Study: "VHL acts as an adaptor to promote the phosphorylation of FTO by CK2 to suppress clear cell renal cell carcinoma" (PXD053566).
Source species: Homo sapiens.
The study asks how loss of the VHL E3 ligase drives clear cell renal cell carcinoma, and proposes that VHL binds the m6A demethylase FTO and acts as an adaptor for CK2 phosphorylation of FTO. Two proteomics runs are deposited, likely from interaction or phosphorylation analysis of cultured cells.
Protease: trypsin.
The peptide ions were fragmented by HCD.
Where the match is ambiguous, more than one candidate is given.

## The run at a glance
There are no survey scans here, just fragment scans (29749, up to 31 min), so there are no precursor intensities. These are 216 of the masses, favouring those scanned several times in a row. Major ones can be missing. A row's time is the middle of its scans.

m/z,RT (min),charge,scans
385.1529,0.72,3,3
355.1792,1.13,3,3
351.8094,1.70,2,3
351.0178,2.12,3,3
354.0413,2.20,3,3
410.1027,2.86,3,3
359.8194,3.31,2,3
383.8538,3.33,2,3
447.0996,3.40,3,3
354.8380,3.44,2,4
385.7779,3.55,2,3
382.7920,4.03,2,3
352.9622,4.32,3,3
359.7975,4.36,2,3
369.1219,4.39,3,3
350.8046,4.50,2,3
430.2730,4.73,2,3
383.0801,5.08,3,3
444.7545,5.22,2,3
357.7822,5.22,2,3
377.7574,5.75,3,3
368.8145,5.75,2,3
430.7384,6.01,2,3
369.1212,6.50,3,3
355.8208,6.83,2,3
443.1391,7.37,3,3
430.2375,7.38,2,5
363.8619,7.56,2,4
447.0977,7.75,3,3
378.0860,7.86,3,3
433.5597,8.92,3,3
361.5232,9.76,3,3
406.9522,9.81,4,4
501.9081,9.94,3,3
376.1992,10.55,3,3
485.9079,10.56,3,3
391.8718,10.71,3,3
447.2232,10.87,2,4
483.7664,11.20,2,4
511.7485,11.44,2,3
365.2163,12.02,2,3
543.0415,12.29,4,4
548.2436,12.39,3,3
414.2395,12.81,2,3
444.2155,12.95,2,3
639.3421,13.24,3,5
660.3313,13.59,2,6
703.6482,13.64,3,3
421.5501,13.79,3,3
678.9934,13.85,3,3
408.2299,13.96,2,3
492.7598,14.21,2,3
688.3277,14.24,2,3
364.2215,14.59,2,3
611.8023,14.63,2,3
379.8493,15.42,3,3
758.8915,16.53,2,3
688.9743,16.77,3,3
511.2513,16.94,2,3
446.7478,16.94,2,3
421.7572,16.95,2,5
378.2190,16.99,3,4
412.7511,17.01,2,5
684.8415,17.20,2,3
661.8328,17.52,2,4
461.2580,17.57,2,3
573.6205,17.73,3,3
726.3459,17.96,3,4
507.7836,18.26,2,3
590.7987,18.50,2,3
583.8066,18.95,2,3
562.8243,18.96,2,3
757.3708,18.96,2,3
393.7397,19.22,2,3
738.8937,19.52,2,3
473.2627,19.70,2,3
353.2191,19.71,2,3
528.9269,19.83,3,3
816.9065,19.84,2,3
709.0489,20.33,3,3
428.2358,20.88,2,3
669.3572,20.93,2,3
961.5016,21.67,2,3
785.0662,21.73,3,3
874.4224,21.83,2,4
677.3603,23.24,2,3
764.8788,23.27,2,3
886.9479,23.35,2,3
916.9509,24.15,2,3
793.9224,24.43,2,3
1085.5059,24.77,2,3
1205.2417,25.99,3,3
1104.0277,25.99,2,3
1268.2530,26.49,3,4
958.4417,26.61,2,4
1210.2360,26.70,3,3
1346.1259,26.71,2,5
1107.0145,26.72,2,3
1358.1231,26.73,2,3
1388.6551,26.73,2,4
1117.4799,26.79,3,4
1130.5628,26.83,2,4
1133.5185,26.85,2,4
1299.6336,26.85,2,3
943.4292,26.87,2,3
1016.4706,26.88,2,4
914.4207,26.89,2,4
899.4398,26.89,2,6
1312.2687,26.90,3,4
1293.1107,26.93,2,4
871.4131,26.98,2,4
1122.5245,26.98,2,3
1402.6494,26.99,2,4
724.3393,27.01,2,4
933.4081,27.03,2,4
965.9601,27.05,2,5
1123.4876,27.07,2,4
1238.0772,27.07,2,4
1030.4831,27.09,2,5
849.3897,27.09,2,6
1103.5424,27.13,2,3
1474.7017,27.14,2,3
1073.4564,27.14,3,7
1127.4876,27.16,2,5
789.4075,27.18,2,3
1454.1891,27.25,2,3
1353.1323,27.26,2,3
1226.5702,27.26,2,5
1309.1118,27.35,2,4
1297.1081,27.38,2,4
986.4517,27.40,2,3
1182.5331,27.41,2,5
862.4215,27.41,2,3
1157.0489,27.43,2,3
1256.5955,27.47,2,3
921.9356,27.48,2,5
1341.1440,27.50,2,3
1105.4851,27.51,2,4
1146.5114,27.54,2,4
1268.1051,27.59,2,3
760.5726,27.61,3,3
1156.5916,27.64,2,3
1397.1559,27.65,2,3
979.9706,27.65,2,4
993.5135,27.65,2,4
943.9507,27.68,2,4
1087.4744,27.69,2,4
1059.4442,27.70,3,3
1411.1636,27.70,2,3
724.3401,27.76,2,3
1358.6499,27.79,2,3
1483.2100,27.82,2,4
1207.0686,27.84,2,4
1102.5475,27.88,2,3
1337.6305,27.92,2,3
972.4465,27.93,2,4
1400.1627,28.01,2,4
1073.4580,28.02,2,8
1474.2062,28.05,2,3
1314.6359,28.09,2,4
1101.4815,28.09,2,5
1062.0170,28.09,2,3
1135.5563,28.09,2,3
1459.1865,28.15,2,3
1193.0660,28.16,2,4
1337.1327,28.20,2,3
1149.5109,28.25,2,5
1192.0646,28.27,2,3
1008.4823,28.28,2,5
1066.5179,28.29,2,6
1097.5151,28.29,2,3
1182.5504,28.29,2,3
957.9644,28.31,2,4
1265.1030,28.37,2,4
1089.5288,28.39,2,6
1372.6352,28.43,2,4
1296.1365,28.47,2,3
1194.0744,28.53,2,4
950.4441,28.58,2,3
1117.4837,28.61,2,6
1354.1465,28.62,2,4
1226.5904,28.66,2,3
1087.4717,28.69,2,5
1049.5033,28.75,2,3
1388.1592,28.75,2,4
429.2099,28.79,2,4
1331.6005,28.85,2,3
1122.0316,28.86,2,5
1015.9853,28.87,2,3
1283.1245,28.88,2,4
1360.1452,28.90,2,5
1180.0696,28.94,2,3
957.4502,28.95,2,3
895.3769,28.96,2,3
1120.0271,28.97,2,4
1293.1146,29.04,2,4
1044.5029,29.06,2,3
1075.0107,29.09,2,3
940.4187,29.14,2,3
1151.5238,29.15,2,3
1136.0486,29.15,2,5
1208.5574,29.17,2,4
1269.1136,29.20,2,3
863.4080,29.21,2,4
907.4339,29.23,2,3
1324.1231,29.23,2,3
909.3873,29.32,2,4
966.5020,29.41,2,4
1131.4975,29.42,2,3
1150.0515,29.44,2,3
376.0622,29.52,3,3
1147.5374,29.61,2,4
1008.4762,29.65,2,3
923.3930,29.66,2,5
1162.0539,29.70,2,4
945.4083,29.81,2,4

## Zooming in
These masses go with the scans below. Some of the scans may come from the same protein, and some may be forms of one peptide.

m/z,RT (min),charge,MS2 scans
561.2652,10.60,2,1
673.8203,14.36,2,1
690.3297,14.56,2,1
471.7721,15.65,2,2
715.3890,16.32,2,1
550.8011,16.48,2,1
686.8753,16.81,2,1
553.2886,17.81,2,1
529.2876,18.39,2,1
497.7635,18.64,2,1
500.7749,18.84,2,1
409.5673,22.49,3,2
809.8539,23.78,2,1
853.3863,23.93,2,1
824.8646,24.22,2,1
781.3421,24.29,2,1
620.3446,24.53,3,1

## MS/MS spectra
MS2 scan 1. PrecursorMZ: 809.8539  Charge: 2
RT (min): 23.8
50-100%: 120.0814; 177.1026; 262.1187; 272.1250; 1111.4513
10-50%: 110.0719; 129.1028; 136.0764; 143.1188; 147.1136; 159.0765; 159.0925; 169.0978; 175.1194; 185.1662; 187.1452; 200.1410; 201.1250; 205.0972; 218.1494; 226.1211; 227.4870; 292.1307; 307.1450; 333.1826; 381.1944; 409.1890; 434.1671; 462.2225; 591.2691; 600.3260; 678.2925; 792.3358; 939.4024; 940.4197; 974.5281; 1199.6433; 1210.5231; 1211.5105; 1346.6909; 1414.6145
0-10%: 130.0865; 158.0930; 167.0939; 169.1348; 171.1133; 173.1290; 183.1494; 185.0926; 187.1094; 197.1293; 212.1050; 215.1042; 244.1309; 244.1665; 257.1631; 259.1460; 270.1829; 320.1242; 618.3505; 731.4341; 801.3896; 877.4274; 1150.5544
Matches:
  GFGFVD[Carbamidomethyl]FNSEEDAK | 90%
From: Nucleolin (NCL, P19338)
Peak identities:
- 120.0814: imm. F
- 129.1028: y1-H2O
- 130.0865: y1-NH3
- 147.1136: y1
- 177.1026: a2
- 200.1410: y2-H2O
- 201.1250: y2-NH3
- 205.0972: b2
- 218.1494: y2
- 244.1309: int VD[Carbamidomethyl]-CO
- 262.1187: b3
- 272.1250: int VD[Carbamidomethyl]
- 292.1307: int D[Carbamidomethyl]F-CO
- 320.1242: int D[Carbamidomethyl]F
- 333.1826: y3
- 381.1944: a4
- 409.1890: b4
- 434.1671: int D[Carbamidomethyl]FN
- 462.2225: y4
- 591.2691: y5
- 678.2925: y6
- 792.3358: y7
- 939.4024: y8
- 1111.4513: y9
- 1210.5231: y10
- 1414.6145: y12

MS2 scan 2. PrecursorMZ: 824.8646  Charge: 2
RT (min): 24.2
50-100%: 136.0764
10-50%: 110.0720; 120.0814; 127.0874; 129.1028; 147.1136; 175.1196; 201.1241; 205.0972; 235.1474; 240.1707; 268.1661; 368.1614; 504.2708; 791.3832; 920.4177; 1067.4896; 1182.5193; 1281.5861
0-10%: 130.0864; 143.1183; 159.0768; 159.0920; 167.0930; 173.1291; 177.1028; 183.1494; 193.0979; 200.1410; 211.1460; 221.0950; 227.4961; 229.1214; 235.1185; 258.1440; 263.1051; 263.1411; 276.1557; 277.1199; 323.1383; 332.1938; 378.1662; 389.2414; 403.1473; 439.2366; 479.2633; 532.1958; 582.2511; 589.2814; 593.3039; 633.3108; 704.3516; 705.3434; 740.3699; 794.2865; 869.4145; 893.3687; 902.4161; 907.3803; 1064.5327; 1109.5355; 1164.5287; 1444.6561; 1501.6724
Matches:
  FGYVDFESAEDLEK | 90%
From: Nucleolin (NCL, P19338)
Peak identities:
- 120.0814: imm. F
- 129.1028: y1-H2O
- 130.0864: y1-NH3
- 136.0764: imm. Y
- 147.1136: y1
- 159.0768: int SA
- 177.1028: a2
- 193.0979: int GY-CO
- 205.0972: b2
- 221.0950: int GY
- 258.1440: y2-H2O
- 263.1051: int DF
- 263.1411: int YV
- 276.1557: y2
- 277.1199: int FE
- 368.1614: b3
- 378.1662: int YVD
- 389.2414: y3
- 403.1473: int SAED
- 504.2708: y4
- 582.2511: b5
- 633.3108: y5
- 704.3516: y6
- 791.3832: y7
- 902.4161: y8-H2O
- 920.4177: y8
- 1067.4896: y9
- 1182.5193: y10
- 1281.5861: y11
- 1444.6561: y12
- 1501.6724: y13

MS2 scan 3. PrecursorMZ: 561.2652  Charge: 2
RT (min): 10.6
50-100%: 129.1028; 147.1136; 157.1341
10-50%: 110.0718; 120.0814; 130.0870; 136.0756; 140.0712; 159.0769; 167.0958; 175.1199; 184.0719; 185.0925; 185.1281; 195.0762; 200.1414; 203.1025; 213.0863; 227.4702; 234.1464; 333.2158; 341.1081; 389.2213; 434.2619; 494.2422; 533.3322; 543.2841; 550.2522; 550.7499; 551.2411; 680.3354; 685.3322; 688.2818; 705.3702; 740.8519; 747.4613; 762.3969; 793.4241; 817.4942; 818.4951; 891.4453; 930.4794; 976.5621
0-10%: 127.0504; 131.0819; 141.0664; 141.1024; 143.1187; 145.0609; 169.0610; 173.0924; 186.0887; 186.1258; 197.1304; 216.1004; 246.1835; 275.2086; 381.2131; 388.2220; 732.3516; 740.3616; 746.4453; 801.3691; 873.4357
Matches:
  ETEGD[Carbamidomethyl]VTSVK | 70%
From: T-complex protein 1 subunit theta (CCT8, P50990), if the peptide is right
Peak identities:
- 129.1028: y1-H2O
- 130.0870: y1-NH3
- 147.1136: y1
- 203.1025: a2
- 213.0863: b2-H2O
- 246.1835: y2
- 333.2158: y3
- 434.2619: y4
- 533.3322: y5
- 688.2818: b6
- 705.3702: y6
- 762.3969: y7
- 873.4357: y8-H2O
- 891.4453: y8

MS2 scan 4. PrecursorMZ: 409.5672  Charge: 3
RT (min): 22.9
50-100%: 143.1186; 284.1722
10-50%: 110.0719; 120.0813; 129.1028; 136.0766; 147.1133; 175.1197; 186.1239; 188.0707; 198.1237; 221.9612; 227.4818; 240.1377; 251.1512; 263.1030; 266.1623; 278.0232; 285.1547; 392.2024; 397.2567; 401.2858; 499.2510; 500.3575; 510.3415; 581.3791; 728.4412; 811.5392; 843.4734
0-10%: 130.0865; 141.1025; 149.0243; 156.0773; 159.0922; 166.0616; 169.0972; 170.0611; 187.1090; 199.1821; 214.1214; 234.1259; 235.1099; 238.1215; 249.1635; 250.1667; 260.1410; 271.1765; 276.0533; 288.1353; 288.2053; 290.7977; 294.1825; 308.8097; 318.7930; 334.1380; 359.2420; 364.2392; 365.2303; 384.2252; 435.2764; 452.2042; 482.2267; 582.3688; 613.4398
Matches:
  [Carbamidomethyl]-LNVDFALIHK | 75%
From: Ribose-phosphate pyrophosphokinase 1 (PRPS1, P60891) (or a close relative), if the peptide is right
Peak identities:
- 110.0719: imm. H
- 120.0813: imm. F
- 129.1028: y1-H2O
- 130.0865: y1-NH3
- 143.1186: a1
- 147.1133: y1
- 235.1099: int DF-CO
- 251.1512: int IH
- 263.1030: int DF
- 266.1623: y2-H2O
- 284.1722: y2
- 285.1547: b2
- 334.1380: int DFA
- 384.2252: b3
- 397.2567: y3
- 482.2267: b4-NH3
- 499.2510: b4
- 510.3415: y4
- 581.3791: y5
- 728.4412: y6
- 843.4734: y7

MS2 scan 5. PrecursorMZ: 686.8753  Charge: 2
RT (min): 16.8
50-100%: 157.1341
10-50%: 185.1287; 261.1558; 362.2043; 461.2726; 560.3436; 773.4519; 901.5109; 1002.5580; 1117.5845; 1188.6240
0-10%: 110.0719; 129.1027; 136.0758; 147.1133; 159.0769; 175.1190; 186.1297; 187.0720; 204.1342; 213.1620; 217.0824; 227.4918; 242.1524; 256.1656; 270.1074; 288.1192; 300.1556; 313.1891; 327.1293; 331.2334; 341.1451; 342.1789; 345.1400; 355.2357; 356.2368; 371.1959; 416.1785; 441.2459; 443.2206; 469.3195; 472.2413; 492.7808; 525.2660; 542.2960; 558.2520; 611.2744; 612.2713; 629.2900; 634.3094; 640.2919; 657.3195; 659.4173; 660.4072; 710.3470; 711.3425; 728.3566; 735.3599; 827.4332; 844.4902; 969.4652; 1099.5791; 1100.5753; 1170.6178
Matches:
  AIADTGANVVVTGGK | 99%
From: T-complex protein 1 subunit theta (CCT8, P50990)
Peak identities:
- 129.1027: y1-H2O
- 147.1133: y1
- 157.1341: a2
- 159.0769: int TG
- 185.1287: b2
- 186.1297: b2 isotope
- 187.0720: int AD
- 204.1342: y2
- 217.0824: int DT
- 256.1656: b3
- 261.1558: y3
- 270.1074: int ADT-H2O
- 288.1192: int ADT
- 300.1556: int IAD
- 313.1891: int NVV
- 342.1789: int GANV
- 345.1400: int ADTG
- 362.2043: y4
- 371.1959: b4
- 461.2726: y5
- 472.2413: b5
- 492.7808: y11-H2O++
- 560.3436: y6
- 773.4519: y8
- 844.4902: y9
- 901.5109: y10
- 1002.5580: y11
- 1099.5791: y12-H2O
- 1100.5753: y12-H2O isotope
- 1117.5845: y12
- 1170.6178: y13-H2O
- 1188.6240: y13

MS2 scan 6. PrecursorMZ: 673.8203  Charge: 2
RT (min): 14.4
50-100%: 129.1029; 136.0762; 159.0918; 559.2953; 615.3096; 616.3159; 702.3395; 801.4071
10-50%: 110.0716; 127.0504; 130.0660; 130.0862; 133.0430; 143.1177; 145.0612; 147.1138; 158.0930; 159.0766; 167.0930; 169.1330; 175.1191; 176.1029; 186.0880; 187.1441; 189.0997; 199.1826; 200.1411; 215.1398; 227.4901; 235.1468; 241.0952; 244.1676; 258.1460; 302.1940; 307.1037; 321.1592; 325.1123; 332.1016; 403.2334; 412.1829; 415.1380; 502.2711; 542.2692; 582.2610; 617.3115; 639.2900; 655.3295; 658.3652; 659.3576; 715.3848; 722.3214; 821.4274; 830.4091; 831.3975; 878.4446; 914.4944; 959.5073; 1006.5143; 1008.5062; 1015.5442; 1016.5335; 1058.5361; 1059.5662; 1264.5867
Matches:
  [Carbamidomethyl]-NC[Carbamidomethyl]TIVSPDAGGAK | 85%
From: Ribose-phosphate pyrophosphokinase 1 (PRPS1, P60891)
Peak identities:
- 129.1029: y1-H2O
- 130.0862: y1-NH3
- 133.0430: imm. C(cam)
- 147.1138: y1
- 186.0880: int AGG
- 200.1411: y2-H2O
- 258.1460: y3-NH3
- 332.1016: b2
- 403.2334: y5
- 415.1380: b3-H2O
- 615.3096: y7
- 702.3395: y8
- 801.4071: y9
- 914.4944: y10
- 1015.5442: y11

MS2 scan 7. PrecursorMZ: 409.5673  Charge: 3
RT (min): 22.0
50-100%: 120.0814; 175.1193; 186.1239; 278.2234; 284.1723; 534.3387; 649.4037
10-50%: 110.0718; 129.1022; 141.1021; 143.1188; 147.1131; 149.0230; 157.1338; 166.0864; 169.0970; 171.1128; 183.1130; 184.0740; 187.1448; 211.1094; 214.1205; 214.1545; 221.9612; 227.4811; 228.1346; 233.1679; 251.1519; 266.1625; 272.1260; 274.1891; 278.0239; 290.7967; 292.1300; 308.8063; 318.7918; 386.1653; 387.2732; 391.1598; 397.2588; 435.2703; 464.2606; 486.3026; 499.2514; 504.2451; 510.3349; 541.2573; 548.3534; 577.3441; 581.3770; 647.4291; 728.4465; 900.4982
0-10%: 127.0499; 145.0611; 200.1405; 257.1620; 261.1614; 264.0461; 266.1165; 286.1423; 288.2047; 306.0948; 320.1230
Matches:
  LNVD[Carbamidomethyl]FALIHK | 90%
From: Ribose-phosphate pyrophosphokinase 1 (PRPS1, P60891) (or a close relative)
Peak identities:
- 110.0718: imm. H
- 120.0814: imm. F
- 129.1022: y1-H2O
- 147.1131: y1
- 200.1405: a2
- 211.1094: b2-NH3
- 228.1346: b2
- 266.1625: y2-H2O
- 284.1723: y2
- 386.1653: int NVD[Carbamidomethyl]
- 391.1598: int D[Carbamidomethyl]FA
- 397.2588: y3
- 435.2703: int ALIH
- 499.2514: b4
- 504.2451: int D[Carbamidomethyl]FAL
- 581.3770: y5
- 728.4465: y6
- 900.4982: y7

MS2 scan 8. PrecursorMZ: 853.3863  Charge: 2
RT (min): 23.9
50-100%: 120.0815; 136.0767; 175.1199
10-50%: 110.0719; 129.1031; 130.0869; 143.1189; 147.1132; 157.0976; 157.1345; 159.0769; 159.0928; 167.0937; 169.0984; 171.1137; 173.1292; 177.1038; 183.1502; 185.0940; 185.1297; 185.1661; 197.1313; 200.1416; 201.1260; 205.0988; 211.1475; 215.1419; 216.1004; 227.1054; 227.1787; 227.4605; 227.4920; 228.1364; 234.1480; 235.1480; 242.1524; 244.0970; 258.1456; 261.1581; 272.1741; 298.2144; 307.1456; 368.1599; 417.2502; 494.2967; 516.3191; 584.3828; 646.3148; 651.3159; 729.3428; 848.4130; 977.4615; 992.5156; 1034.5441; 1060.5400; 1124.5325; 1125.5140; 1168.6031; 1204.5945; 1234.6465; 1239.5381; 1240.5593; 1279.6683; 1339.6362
Matches:
  FGYVDFESAED[Carbamidomethyl]LEK | 45%
  FGYVDFESAE[Carbamidomethyl]DLEK | 25%
From: Nucleolin (NCL, P19338), if the peptide is right
Peak identities for the first candidate:
- 120.0815: imm. F
- 129.1031: y1-H2O
- 130.0869: y1-NH3
- 136.0767: imm. Y
- 147.1132: y1
- 177.1038: a2
- 205.0988: b2
- 258.1456: y2-H2O
- 368.1599: b3
- 729.3428: b6
- 848.4130: y7
- 977.4615: y8
- 1124.5325: y9
- 1239.5381: y10

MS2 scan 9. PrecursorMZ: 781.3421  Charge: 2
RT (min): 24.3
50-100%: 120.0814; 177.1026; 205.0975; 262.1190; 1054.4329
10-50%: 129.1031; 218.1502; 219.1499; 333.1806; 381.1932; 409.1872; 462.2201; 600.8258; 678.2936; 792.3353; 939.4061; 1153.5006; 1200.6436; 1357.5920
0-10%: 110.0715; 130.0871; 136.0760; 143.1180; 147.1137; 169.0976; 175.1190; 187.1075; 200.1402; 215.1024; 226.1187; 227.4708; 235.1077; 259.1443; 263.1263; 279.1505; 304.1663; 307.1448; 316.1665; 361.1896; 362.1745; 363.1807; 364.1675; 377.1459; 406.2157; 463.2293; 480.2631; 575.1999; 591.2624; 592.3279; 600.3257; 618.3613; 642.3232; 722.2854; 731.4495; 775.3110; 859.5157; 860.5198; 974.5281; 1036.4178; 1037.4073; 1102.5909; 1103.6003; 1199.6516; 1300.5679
Relative to scan 1, this peptide measures about 57.02 Da lighter. Recurring here: scan 1's y1, y2, y3, y4, y5, y6, y7 and y8. Moved by the same mass: scan 1's y9 to 1054.4329, y10 to 1153.5006, y12 to 1357.5920.
Matches:
  GFGFVDFNSEEDAK | 99%
From: Nucleolin (NCL, P19338)
Peak identities:
- 120.0814: imm. F
- 129.1031: y1-H2O
- 130.0871: y1-NH3
- 147.1137: y1
- 177.1026: a2
- 187.1075: int VD-CO
- 200.1402: y2-H2O
- 205.0975: b2
- 215.1024: int VD
- 218.1502: y2
- 262.1190: b3
- 304.1663: int GFV
- 333.1806: y3
- 377.1459: int DFN
- 381.1932: a4
- 409.1872: b4
- 462.2201: y4
- 591.2624: y5
- 678.2936: y6
- 775.3110: y7-NH3
- 792.3353: y7
- 939.4061: y8
- 1036.4178: y9-H2O
- 1037.4073: y9-NH3
- 1054.4329: y9
- 1153.5006: y10
- 1300.5679: y11
- 1357.5920: y12

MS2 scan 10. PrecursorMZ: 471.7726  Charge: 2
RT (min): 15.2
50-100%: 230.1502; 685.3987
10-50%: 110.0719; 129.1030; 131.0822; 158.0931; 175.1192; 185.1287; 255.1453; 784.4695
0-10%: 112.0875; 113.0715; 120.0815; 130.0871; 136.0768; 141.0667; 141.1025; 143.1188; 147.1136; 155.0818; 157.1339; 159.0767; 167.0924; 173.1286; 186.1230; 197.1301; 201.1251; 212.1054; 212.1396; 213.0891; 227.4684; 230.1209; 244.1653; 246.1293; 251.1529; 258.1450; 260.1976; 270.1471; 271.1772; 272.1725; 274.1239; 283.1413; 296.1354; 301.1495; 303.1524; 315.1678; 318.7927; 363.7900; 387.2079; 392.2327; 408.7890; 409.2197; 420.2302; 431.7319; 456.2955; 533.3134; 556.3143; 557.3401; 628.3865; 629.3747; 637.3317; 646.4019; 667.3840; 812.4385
Matches:
  [Carbamidomethyl]-TVGATALPR | 85%
From: T-complex protein 1 subunit theta (CCT8, P50990)
Peak identities:
- 112.0875: imm. R-NH3
- 131.0822: a1
- 157.1339: int AL-CO
- 158.0931: y1-NH3
- 159.0767: b1
- 175.1192: y1
- 185.1287: int AL
- 230.1502: a2
- 255.1453: y2-NH3
- 258.1450: b2
- 272.1725: y2
- 301.1495: int GATA
- 315.1678: b3
- 456.2955: y4
- 557.3401: y5
- 628.3865: y6
- 667.3840: y7-H2O
- 685.3987: y7
- 784.4695: y8

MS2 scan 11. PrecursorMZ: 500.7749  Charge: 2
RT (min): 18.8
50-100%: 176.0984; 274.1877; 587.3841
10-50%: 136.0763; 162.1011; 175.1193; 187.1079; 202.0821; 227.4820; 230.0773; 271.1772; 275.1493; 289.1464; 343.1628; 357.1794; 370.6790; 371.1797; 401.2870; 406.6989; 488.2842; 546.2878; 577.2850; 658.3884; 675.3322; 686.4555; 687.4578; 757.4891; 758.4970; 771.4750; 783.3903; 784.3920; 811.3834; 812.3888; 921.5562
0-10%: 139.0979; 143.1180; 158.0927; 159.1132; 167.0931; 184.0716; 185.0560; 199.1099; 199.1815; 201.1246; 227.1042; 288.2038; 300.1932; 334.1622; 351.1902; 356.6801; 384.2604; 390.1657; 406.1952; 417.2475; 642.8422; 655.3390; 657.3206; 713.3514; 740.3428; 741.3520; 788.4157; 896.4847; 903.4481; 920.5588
Matches:
  NDLAVVDVR | 98%
From: Nucleolin (NCL, P19338)
Peak identities:
- 158.0927: y1-NH3
- 175.1193: y1
- 202.0821: a2
- 230.0773: b2
- 274.1877: y2
- 343.1628: b3
- 488.2842: y4
- 658.3884: y6
- 771.4750: y7

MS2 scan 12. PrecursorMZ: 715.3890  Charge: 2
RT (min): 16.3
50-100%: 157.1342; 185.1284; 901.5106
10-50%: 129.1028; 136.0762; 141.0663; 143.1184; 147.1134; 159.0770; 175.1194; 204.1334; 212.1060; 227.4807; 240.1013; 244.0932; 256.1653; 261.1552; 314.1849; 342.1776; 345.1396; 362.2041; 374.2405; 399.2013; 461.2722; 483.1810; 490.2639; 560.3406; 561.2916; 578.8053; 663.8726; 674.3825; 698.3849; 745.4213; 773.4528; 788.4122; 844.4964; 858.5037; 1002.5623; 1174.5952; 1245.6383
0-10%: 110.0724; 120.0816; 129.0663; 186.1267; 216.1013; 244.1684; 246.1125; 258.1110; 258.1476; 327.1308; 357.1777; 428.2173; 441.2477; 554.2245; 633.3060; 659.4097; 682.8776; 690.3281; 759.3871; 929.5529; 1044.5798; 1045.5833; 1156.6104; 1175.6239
Against scan 5, this peptide measures about 57.03 Da heavier. The peaks in common include that scan's y3, y4, y5, y6, y8, y9, y10 and y11. Moved by the same mass: that scan's b4 to 428.2173, y12 to 1174.5952, y13 to 1245.6383.
Matches:
  AIAD[Carbamidomethyl]TGANVVVTGGK | 90%
From: T-complex protein 1 subunit theta (CCT8, P50990)
Peak identities:
- 129.0663: int GA
- 129.1028: y1-H2O
- 141.0663: int TG-H2O
- 147.1134: y1
- 157.1342: a2
- 159.0770: int TG
- 185.1284: b2
- 204.1334: y2
- 244.0932: int AD[Carbamidomethyl]
- 256.1653: b3
- 258.1476: int VTG
- 261.1552: y3
- 327.1308: int AD[Carbamidomethyl]T-H2O
- 342.1776: int GANV
- 345.1396: int AD[Carbamidomethyl]T
- 357.1777: int IAD[Carbamidomethyl]
- 362.2041: y4
- 428.2173: b4
- 461.2722: y5
- 560.3406: y6
- 578.8053: y12-H2O++
- 659.4097: y7
- 773.4528: y8
- 844.4964: y9
- 901.5106: y10
- 1002.5623: y11
- 1156.6104: y12-H2O
- 1174.5952: y12
- 1245.6383: y13

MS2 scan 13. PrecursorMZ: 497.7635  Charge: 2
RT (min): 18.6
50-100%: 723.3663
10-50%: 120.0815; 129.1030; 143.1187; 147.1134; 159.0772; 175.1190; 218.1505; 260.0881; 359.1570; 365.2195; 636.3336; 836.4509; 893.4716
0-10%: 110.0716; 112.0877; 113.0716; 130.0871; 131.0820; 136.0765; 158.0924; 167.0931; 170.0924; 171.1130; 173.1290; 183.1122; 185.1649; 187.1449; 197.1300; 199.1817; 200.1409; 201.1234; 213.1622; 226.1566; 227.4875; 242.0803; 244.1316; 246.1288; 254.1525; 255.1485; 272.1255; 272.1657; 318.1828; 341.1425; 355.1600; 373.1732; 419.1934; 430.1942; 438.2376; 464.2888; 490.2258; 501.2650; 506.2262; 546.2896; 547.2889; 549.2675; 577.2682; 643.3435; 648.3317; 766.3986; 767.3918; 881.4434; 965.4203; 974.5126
Matches:
  TGISD[Carbamidomethyl]VFAK | 90%
From: Nucleolin (NCL, P19338)
Peak identities:
- 120.0815: imm. F
- 129.1030: y1-H2O
- 130.0871: y1-NH3
- 131.0820: a2
- 143.1187: int GI-CO
- 147.1134: y1
- 159.0772: b2
- 171.1130: int GI
- 200.1409: y2-H2O
- 201.1234: y2-NH3
- 218.1505: y2
- 242.0803: int SD[Carbamidomethyl]-H2O
- 244.1316: int D[Carbamidomethyl]V-CO
- 254.1525: b3-H2O
- 260.0881: int SD[Carbamidomethyl]
- 272.1255: int D[Carbamidomethyl]V
- 272.1657: b3
- 318.1828: int VFA
- 355.1600: int ISD[Carbamidomethyl]-H2O
- 359.1570: int SD[Carbamidomethyl]V
- 365.2195: y3
- 373.1732: int ISD[Carbamidomethyl]
- 419.1934: int D[Carbamidomethyl]VF
- 430.1942: int GISD[Carbamidomethyl]
- 438.2376: y8-H2O++
- 464.2888: y4
- 506.2262: int SD[Carbamidomethyl]VF
- 636.3336: y5
- 723.3663: y6
- 836.4509: y7
- 893.4716: y8

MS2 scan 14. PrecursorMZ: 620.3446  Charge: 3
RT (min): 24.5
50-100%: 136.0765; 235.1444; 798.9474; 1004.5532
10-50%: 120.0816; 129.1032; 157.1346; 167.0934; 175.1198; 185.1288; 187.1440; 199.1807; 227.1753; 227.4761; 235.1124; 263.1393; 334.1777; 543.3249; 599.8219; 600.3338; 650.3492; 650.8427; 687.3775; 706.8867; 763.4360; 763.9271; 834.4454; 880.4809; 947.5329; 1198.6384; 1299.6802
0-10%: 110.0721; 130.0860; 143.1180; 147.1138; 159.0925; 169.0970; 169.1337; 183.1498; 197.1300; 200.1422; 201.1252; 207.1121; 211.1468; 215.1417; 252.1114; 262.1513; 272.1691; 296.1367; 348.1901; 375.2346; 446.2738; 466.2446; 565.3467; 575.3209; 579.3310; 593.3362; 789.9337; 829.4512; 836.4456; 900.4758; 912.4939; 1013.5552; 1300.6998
Matches:
  VYAILTH[Carbamidomethyl]GIFSGPAISR | 90%
From: Ribose-phosphate pyrophosphokinase 1 (PRPS1, P60891) (or a close relative)
Peak identities:
- 110.0721: imm. H
- 120.0816: imm. F
- 136.0765: imm. Y
- 157.1346: int AI-CO
- 169.0970: int PA
- 175.1198: y1
- 185.1288: int AI
- 199.1807: int IL-CO
- 201.1252: int IS
- 227.1753: int IL
- 235.1444: a2
- 252.1114: int H[Carbamidomethyl]G
- 262.1513: y2
- 263.1393: b2
- 272.1691: y5++
- 296.1367: int TH[Carbamidomethyl]
- 334.1777: b3
- 348.1901: int YAI
- 375.2346: y3
- 446.2738: y4
- 466.2446: int LTH[Carbamidomethyl]G
- 543.3249: y5
- 599.8219: y11++
- 650.3492: y12++
- 687.3775: y7
- 706.8867: y13++
- 763.4360: y14++
- 789.9337: y15-H2O++
- 798.9474: y15++
- 834.4454: y8
- 880.4809: y16++
- 912.4939: b8
- 947.5329: y9
- 1004.5532: y10
- 1198.6384: y11
- 1299.6802: y12

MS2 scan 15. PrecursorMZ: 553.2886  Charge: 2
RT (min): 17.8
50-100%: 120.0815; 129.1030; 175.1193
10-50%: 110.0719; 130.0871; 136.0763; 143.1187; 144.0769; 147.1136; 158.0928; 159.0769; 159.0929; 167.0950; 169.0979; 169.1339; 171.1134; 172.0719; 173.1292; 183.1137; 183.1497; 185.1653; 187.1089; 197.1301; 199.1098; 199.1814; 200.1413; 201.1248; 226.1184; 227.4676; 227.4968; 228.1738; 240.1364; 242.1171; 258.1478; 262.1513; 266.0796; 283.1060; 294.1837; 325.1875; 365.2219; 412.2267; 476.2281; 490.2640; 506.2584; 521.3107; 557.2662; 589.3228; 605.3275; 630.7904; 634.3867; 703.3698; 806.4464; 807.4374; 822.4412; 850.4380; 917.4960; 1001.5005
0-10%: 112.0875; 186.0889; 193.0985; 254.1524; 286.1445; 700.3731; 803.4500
Matches:
  NGQD[Carbamidomethyl]LGVAFK | 90%
From: Heterogeneous nuclear ribonucleoprotein U (HNRNPU, Q00839)
Peak identities:
- 120.0815: imm. F
- 129.1030: y1-H2O
- 130.0871: y1-NH3
- 144.0769: a2
- 147.1136: y1
- 172.0719: b2
- 283.1060: b3-NH3
- 294.1837: y2
- 365.2219: y3
- 521.3107: y5
- 634.3867: y6
- 806.4464: y7
- 917.4960: y8-NH3

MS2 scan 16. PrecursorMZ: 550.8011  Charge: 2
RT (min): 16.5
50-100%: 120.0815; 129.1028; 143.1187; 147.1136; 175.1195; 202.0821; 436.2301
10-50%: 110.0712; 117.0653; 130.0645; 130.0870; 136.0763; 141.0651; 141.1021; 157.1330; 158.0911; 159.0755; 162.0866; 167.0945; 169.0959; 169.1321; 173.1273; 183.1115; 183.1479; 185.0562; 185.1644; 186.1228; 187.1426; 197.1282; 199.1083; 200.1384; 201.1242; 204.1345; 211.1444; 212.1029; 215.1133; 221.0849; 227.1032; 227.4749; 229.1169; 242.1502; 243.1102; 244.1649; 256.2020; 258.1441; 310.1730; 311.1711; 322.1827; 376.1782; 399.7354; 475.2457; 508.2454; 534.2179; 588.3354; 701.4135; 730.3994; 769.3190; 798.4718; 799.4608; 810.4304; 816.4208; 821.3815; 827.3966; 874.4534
Matches:
  SNTPILVD[Carbamidomethyl]GK | 90%
From: Glucose-6-phosphate isomerase (GPI, P06744)
Peak identities:
- 129.1028: y1-H2O
- 130.0870: y1-NH3
- 147.1136: y1
- 185.0562: b2-NH3
- 186.1228: y2-H2O
- 202.0821: b2
- 204.1345: y2
- 376.1782: y3
- 399.7354: y7++
- 475.2457: y4
- 588.3354: y5
- 701.4135: y6
- 798.4718: y7

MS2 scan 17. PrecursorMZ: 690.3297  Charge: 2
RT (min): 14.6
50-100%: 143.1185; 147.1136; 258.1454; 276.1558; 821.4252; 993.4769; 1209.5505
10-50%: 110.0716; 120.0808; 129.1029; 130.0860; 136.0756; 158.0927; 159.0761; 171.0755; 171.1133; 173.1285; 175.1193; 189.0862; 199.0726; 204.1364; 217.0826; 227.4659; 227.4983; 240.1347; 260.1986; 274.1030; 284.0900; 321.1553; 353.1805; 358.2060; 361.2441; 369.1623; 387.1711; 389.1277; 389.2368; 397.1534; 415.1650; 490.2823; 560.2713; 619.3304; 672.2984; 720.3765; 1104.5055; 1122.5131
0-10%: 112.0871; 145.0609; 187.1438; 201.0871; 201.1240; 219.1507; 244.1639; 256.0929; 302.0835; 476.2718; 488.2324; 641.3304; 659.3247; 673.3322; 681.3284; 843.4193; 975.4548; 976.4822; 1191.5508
Matches:
  GLSED[Carbamidomethyl]TTEETLK | 90%
From: Nucleolin (NCL, P19338)
Peak identities:
- 129.1029: y1-H2O
- 130.0860: y1-NH3
- 143.1185: a2
- 147.1136: y1
- 171.1133: b2
- 173.1285: int LS-CO
- 189.0862: int SE-CO
- 199.0726: int SE-H2O
- 201.1240: int LS
- 217.0826: int SE
- 240.1347: b3-H2O
- 256.0929: int D[Carbamidomethyl]T-H2O
- 258.1454: b3
- 260.1986: y2
- 274.1030: int D[Carbamidomethyl]T
- 361.2441: y3
- 389.1277: int SED[Carbamidomethyl]
- 488.2324: y8-H2O++
- 490.2823: y4
- 619.3304: y5
- 681.3284: precursor-H2O++
- 720.3765: y6
- 821.4252: y7
- 975.4548: y8-H2O
- 993.4769: y8
- 1104.5055: y9-H2O
- 1122.5131: y9
- 1191.5508: y10-H2O
- 1209.5505: y10

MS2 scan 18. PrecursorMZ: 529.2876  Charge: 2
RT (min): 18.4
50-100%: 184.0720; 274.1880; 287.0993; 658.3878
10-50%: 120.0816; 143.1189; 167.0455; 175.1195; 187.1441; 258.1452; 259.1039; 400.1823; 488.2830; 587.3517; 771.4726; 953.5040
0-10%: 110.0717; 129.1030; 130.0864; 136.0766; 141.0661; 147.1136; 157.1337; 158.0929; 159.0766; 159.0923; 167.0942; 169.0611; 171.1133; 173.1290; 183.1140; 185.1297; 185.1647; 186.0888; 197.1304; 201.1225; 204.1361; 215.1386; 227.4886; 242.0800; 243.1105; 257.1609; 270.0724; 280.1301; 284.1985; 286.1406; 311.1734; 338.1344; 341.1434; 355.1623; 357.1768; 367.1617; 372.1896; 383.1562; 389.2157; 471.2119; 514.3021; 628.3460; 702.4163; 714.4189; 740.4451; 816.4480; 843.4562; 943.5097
Relative to scan 11, the neutral mass is about 57.03 Da heavier. Recurring here: scan 11's y1, y2, y4, y6 and y7. Moved by the same mass: scan 11's b2 to 287.0993, b3 to 400.1823.
Matches:
  ND[Carbamidomethyl]LAVVDVR | 60%
  [Carbamidomethyl]-NDLAVVDVR | 15%
From: Nucleolin (NCL, P19338), if the peptide is right
Peak identities for the first candidate:
- 143.1189: int AV-CO
- 157.1337: int LA-CO
- 158.0929: y1-NH3
- 171.1133: int AV
- 175.1195: y1
- 185.1297: int LA
- 257.1609: y2-NH3
- 258.1452: int D[Carbamidomethyl]L-CO
- 259.1039: a2
- 270.0724: b2-NH3
- 274.1880: y2
- 284.1985: int LAV
- 286.1406: int D[Carbamidomethyl]L
- 287.0993: b2
- 357.1768: int D[Carbamidomethyl]LA
- 372.1896: a3
- 383.1562: b3-NH3
- 389.2157: y3
- 400.1823: b3
- 488.2830: y4
- 587.3517: y5
- 658.3878: y6
- 771.4726: y7

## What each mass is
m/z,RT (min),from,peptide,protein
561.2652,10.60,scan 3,ETEGD[Carbamidomethyl]VTSVK (uncertain),"CCT8, if the peptide is right"
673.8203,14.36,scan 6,[Carbamidomethyl]-NC[Carbamidomethyl]TIVSPDAGGAK,PRPS1
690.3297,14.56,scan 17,GLSED[Carbamidomethyl]TTEETLK,NCL
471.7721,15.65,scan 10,[Carbamidomethyl]-TVGATALPR,CCT8
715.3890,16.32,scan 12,AIAD[Carbamidomethyl]TGANVVVTGGK,CCT8
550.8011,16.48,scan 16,SNTPILVD[Carbamidomethyl]GK,GPI
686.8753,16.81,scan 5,AIADTGANVVVTGGK,CCT8
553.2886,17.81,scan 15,NGQD[Carbamidomethyl]LGVAFK,HNRNPU
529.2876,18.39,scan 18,ND[Carbamidomethyl]LAVVDVR (uncertain),"NCL, if the peptide is right"
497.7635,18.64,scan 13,TGISD[Carbamidomethyl]VFAK,NCL
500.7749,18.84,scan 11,NDLAVVDVR,NCL
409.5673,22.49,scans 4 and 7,LNVD[Carbamidomethyl]FALIHK,PRPS1 (or a close relative)
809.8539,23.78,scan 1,GFGFVD[Carbamidomethyl]FNSEEDAK,NCL
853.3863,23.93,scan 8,FGYVDFESAED[Carbamidomethyl]LEK (only a guess),"NCL, if the peptide is right"
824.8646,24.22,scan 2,FGYVDFESAEDLEK,NCL
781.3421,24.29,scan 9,GFGFVDFNSEEDAK,NCL
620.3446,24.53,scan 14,VYAILTH[Carbamidomethyl]GIFSGPAISR,PRPS1 (or a close relative)

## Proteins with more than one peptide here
- Scans 1, 2, 9, 11, 13 and 17: 5 peptides of Nucleolin (NCL, P19338). These scans cover residues 325-342, 349-362, 578-589 and 611-624 of its 710 residues. Scans 8 and 18 may belong here too.
- Scans 5, 10 and 12: 2 peptides of T-complex protein 1 subunit theta (CCT8, P50990). These scans cover residues 282-296 and 327-335 of its 548 residues. Scan 3 may belong here too.
- Scans 6, 7 and 14: 3 peptides of Ribose-phosphate pyrophosphokinase 1 (PRPS1, P60891). These scans cover residues 164-176, 185-194 and 244-260 of its 318 residues. 2 of the peptides could also come from a close relative. Scan 4 may belong here too.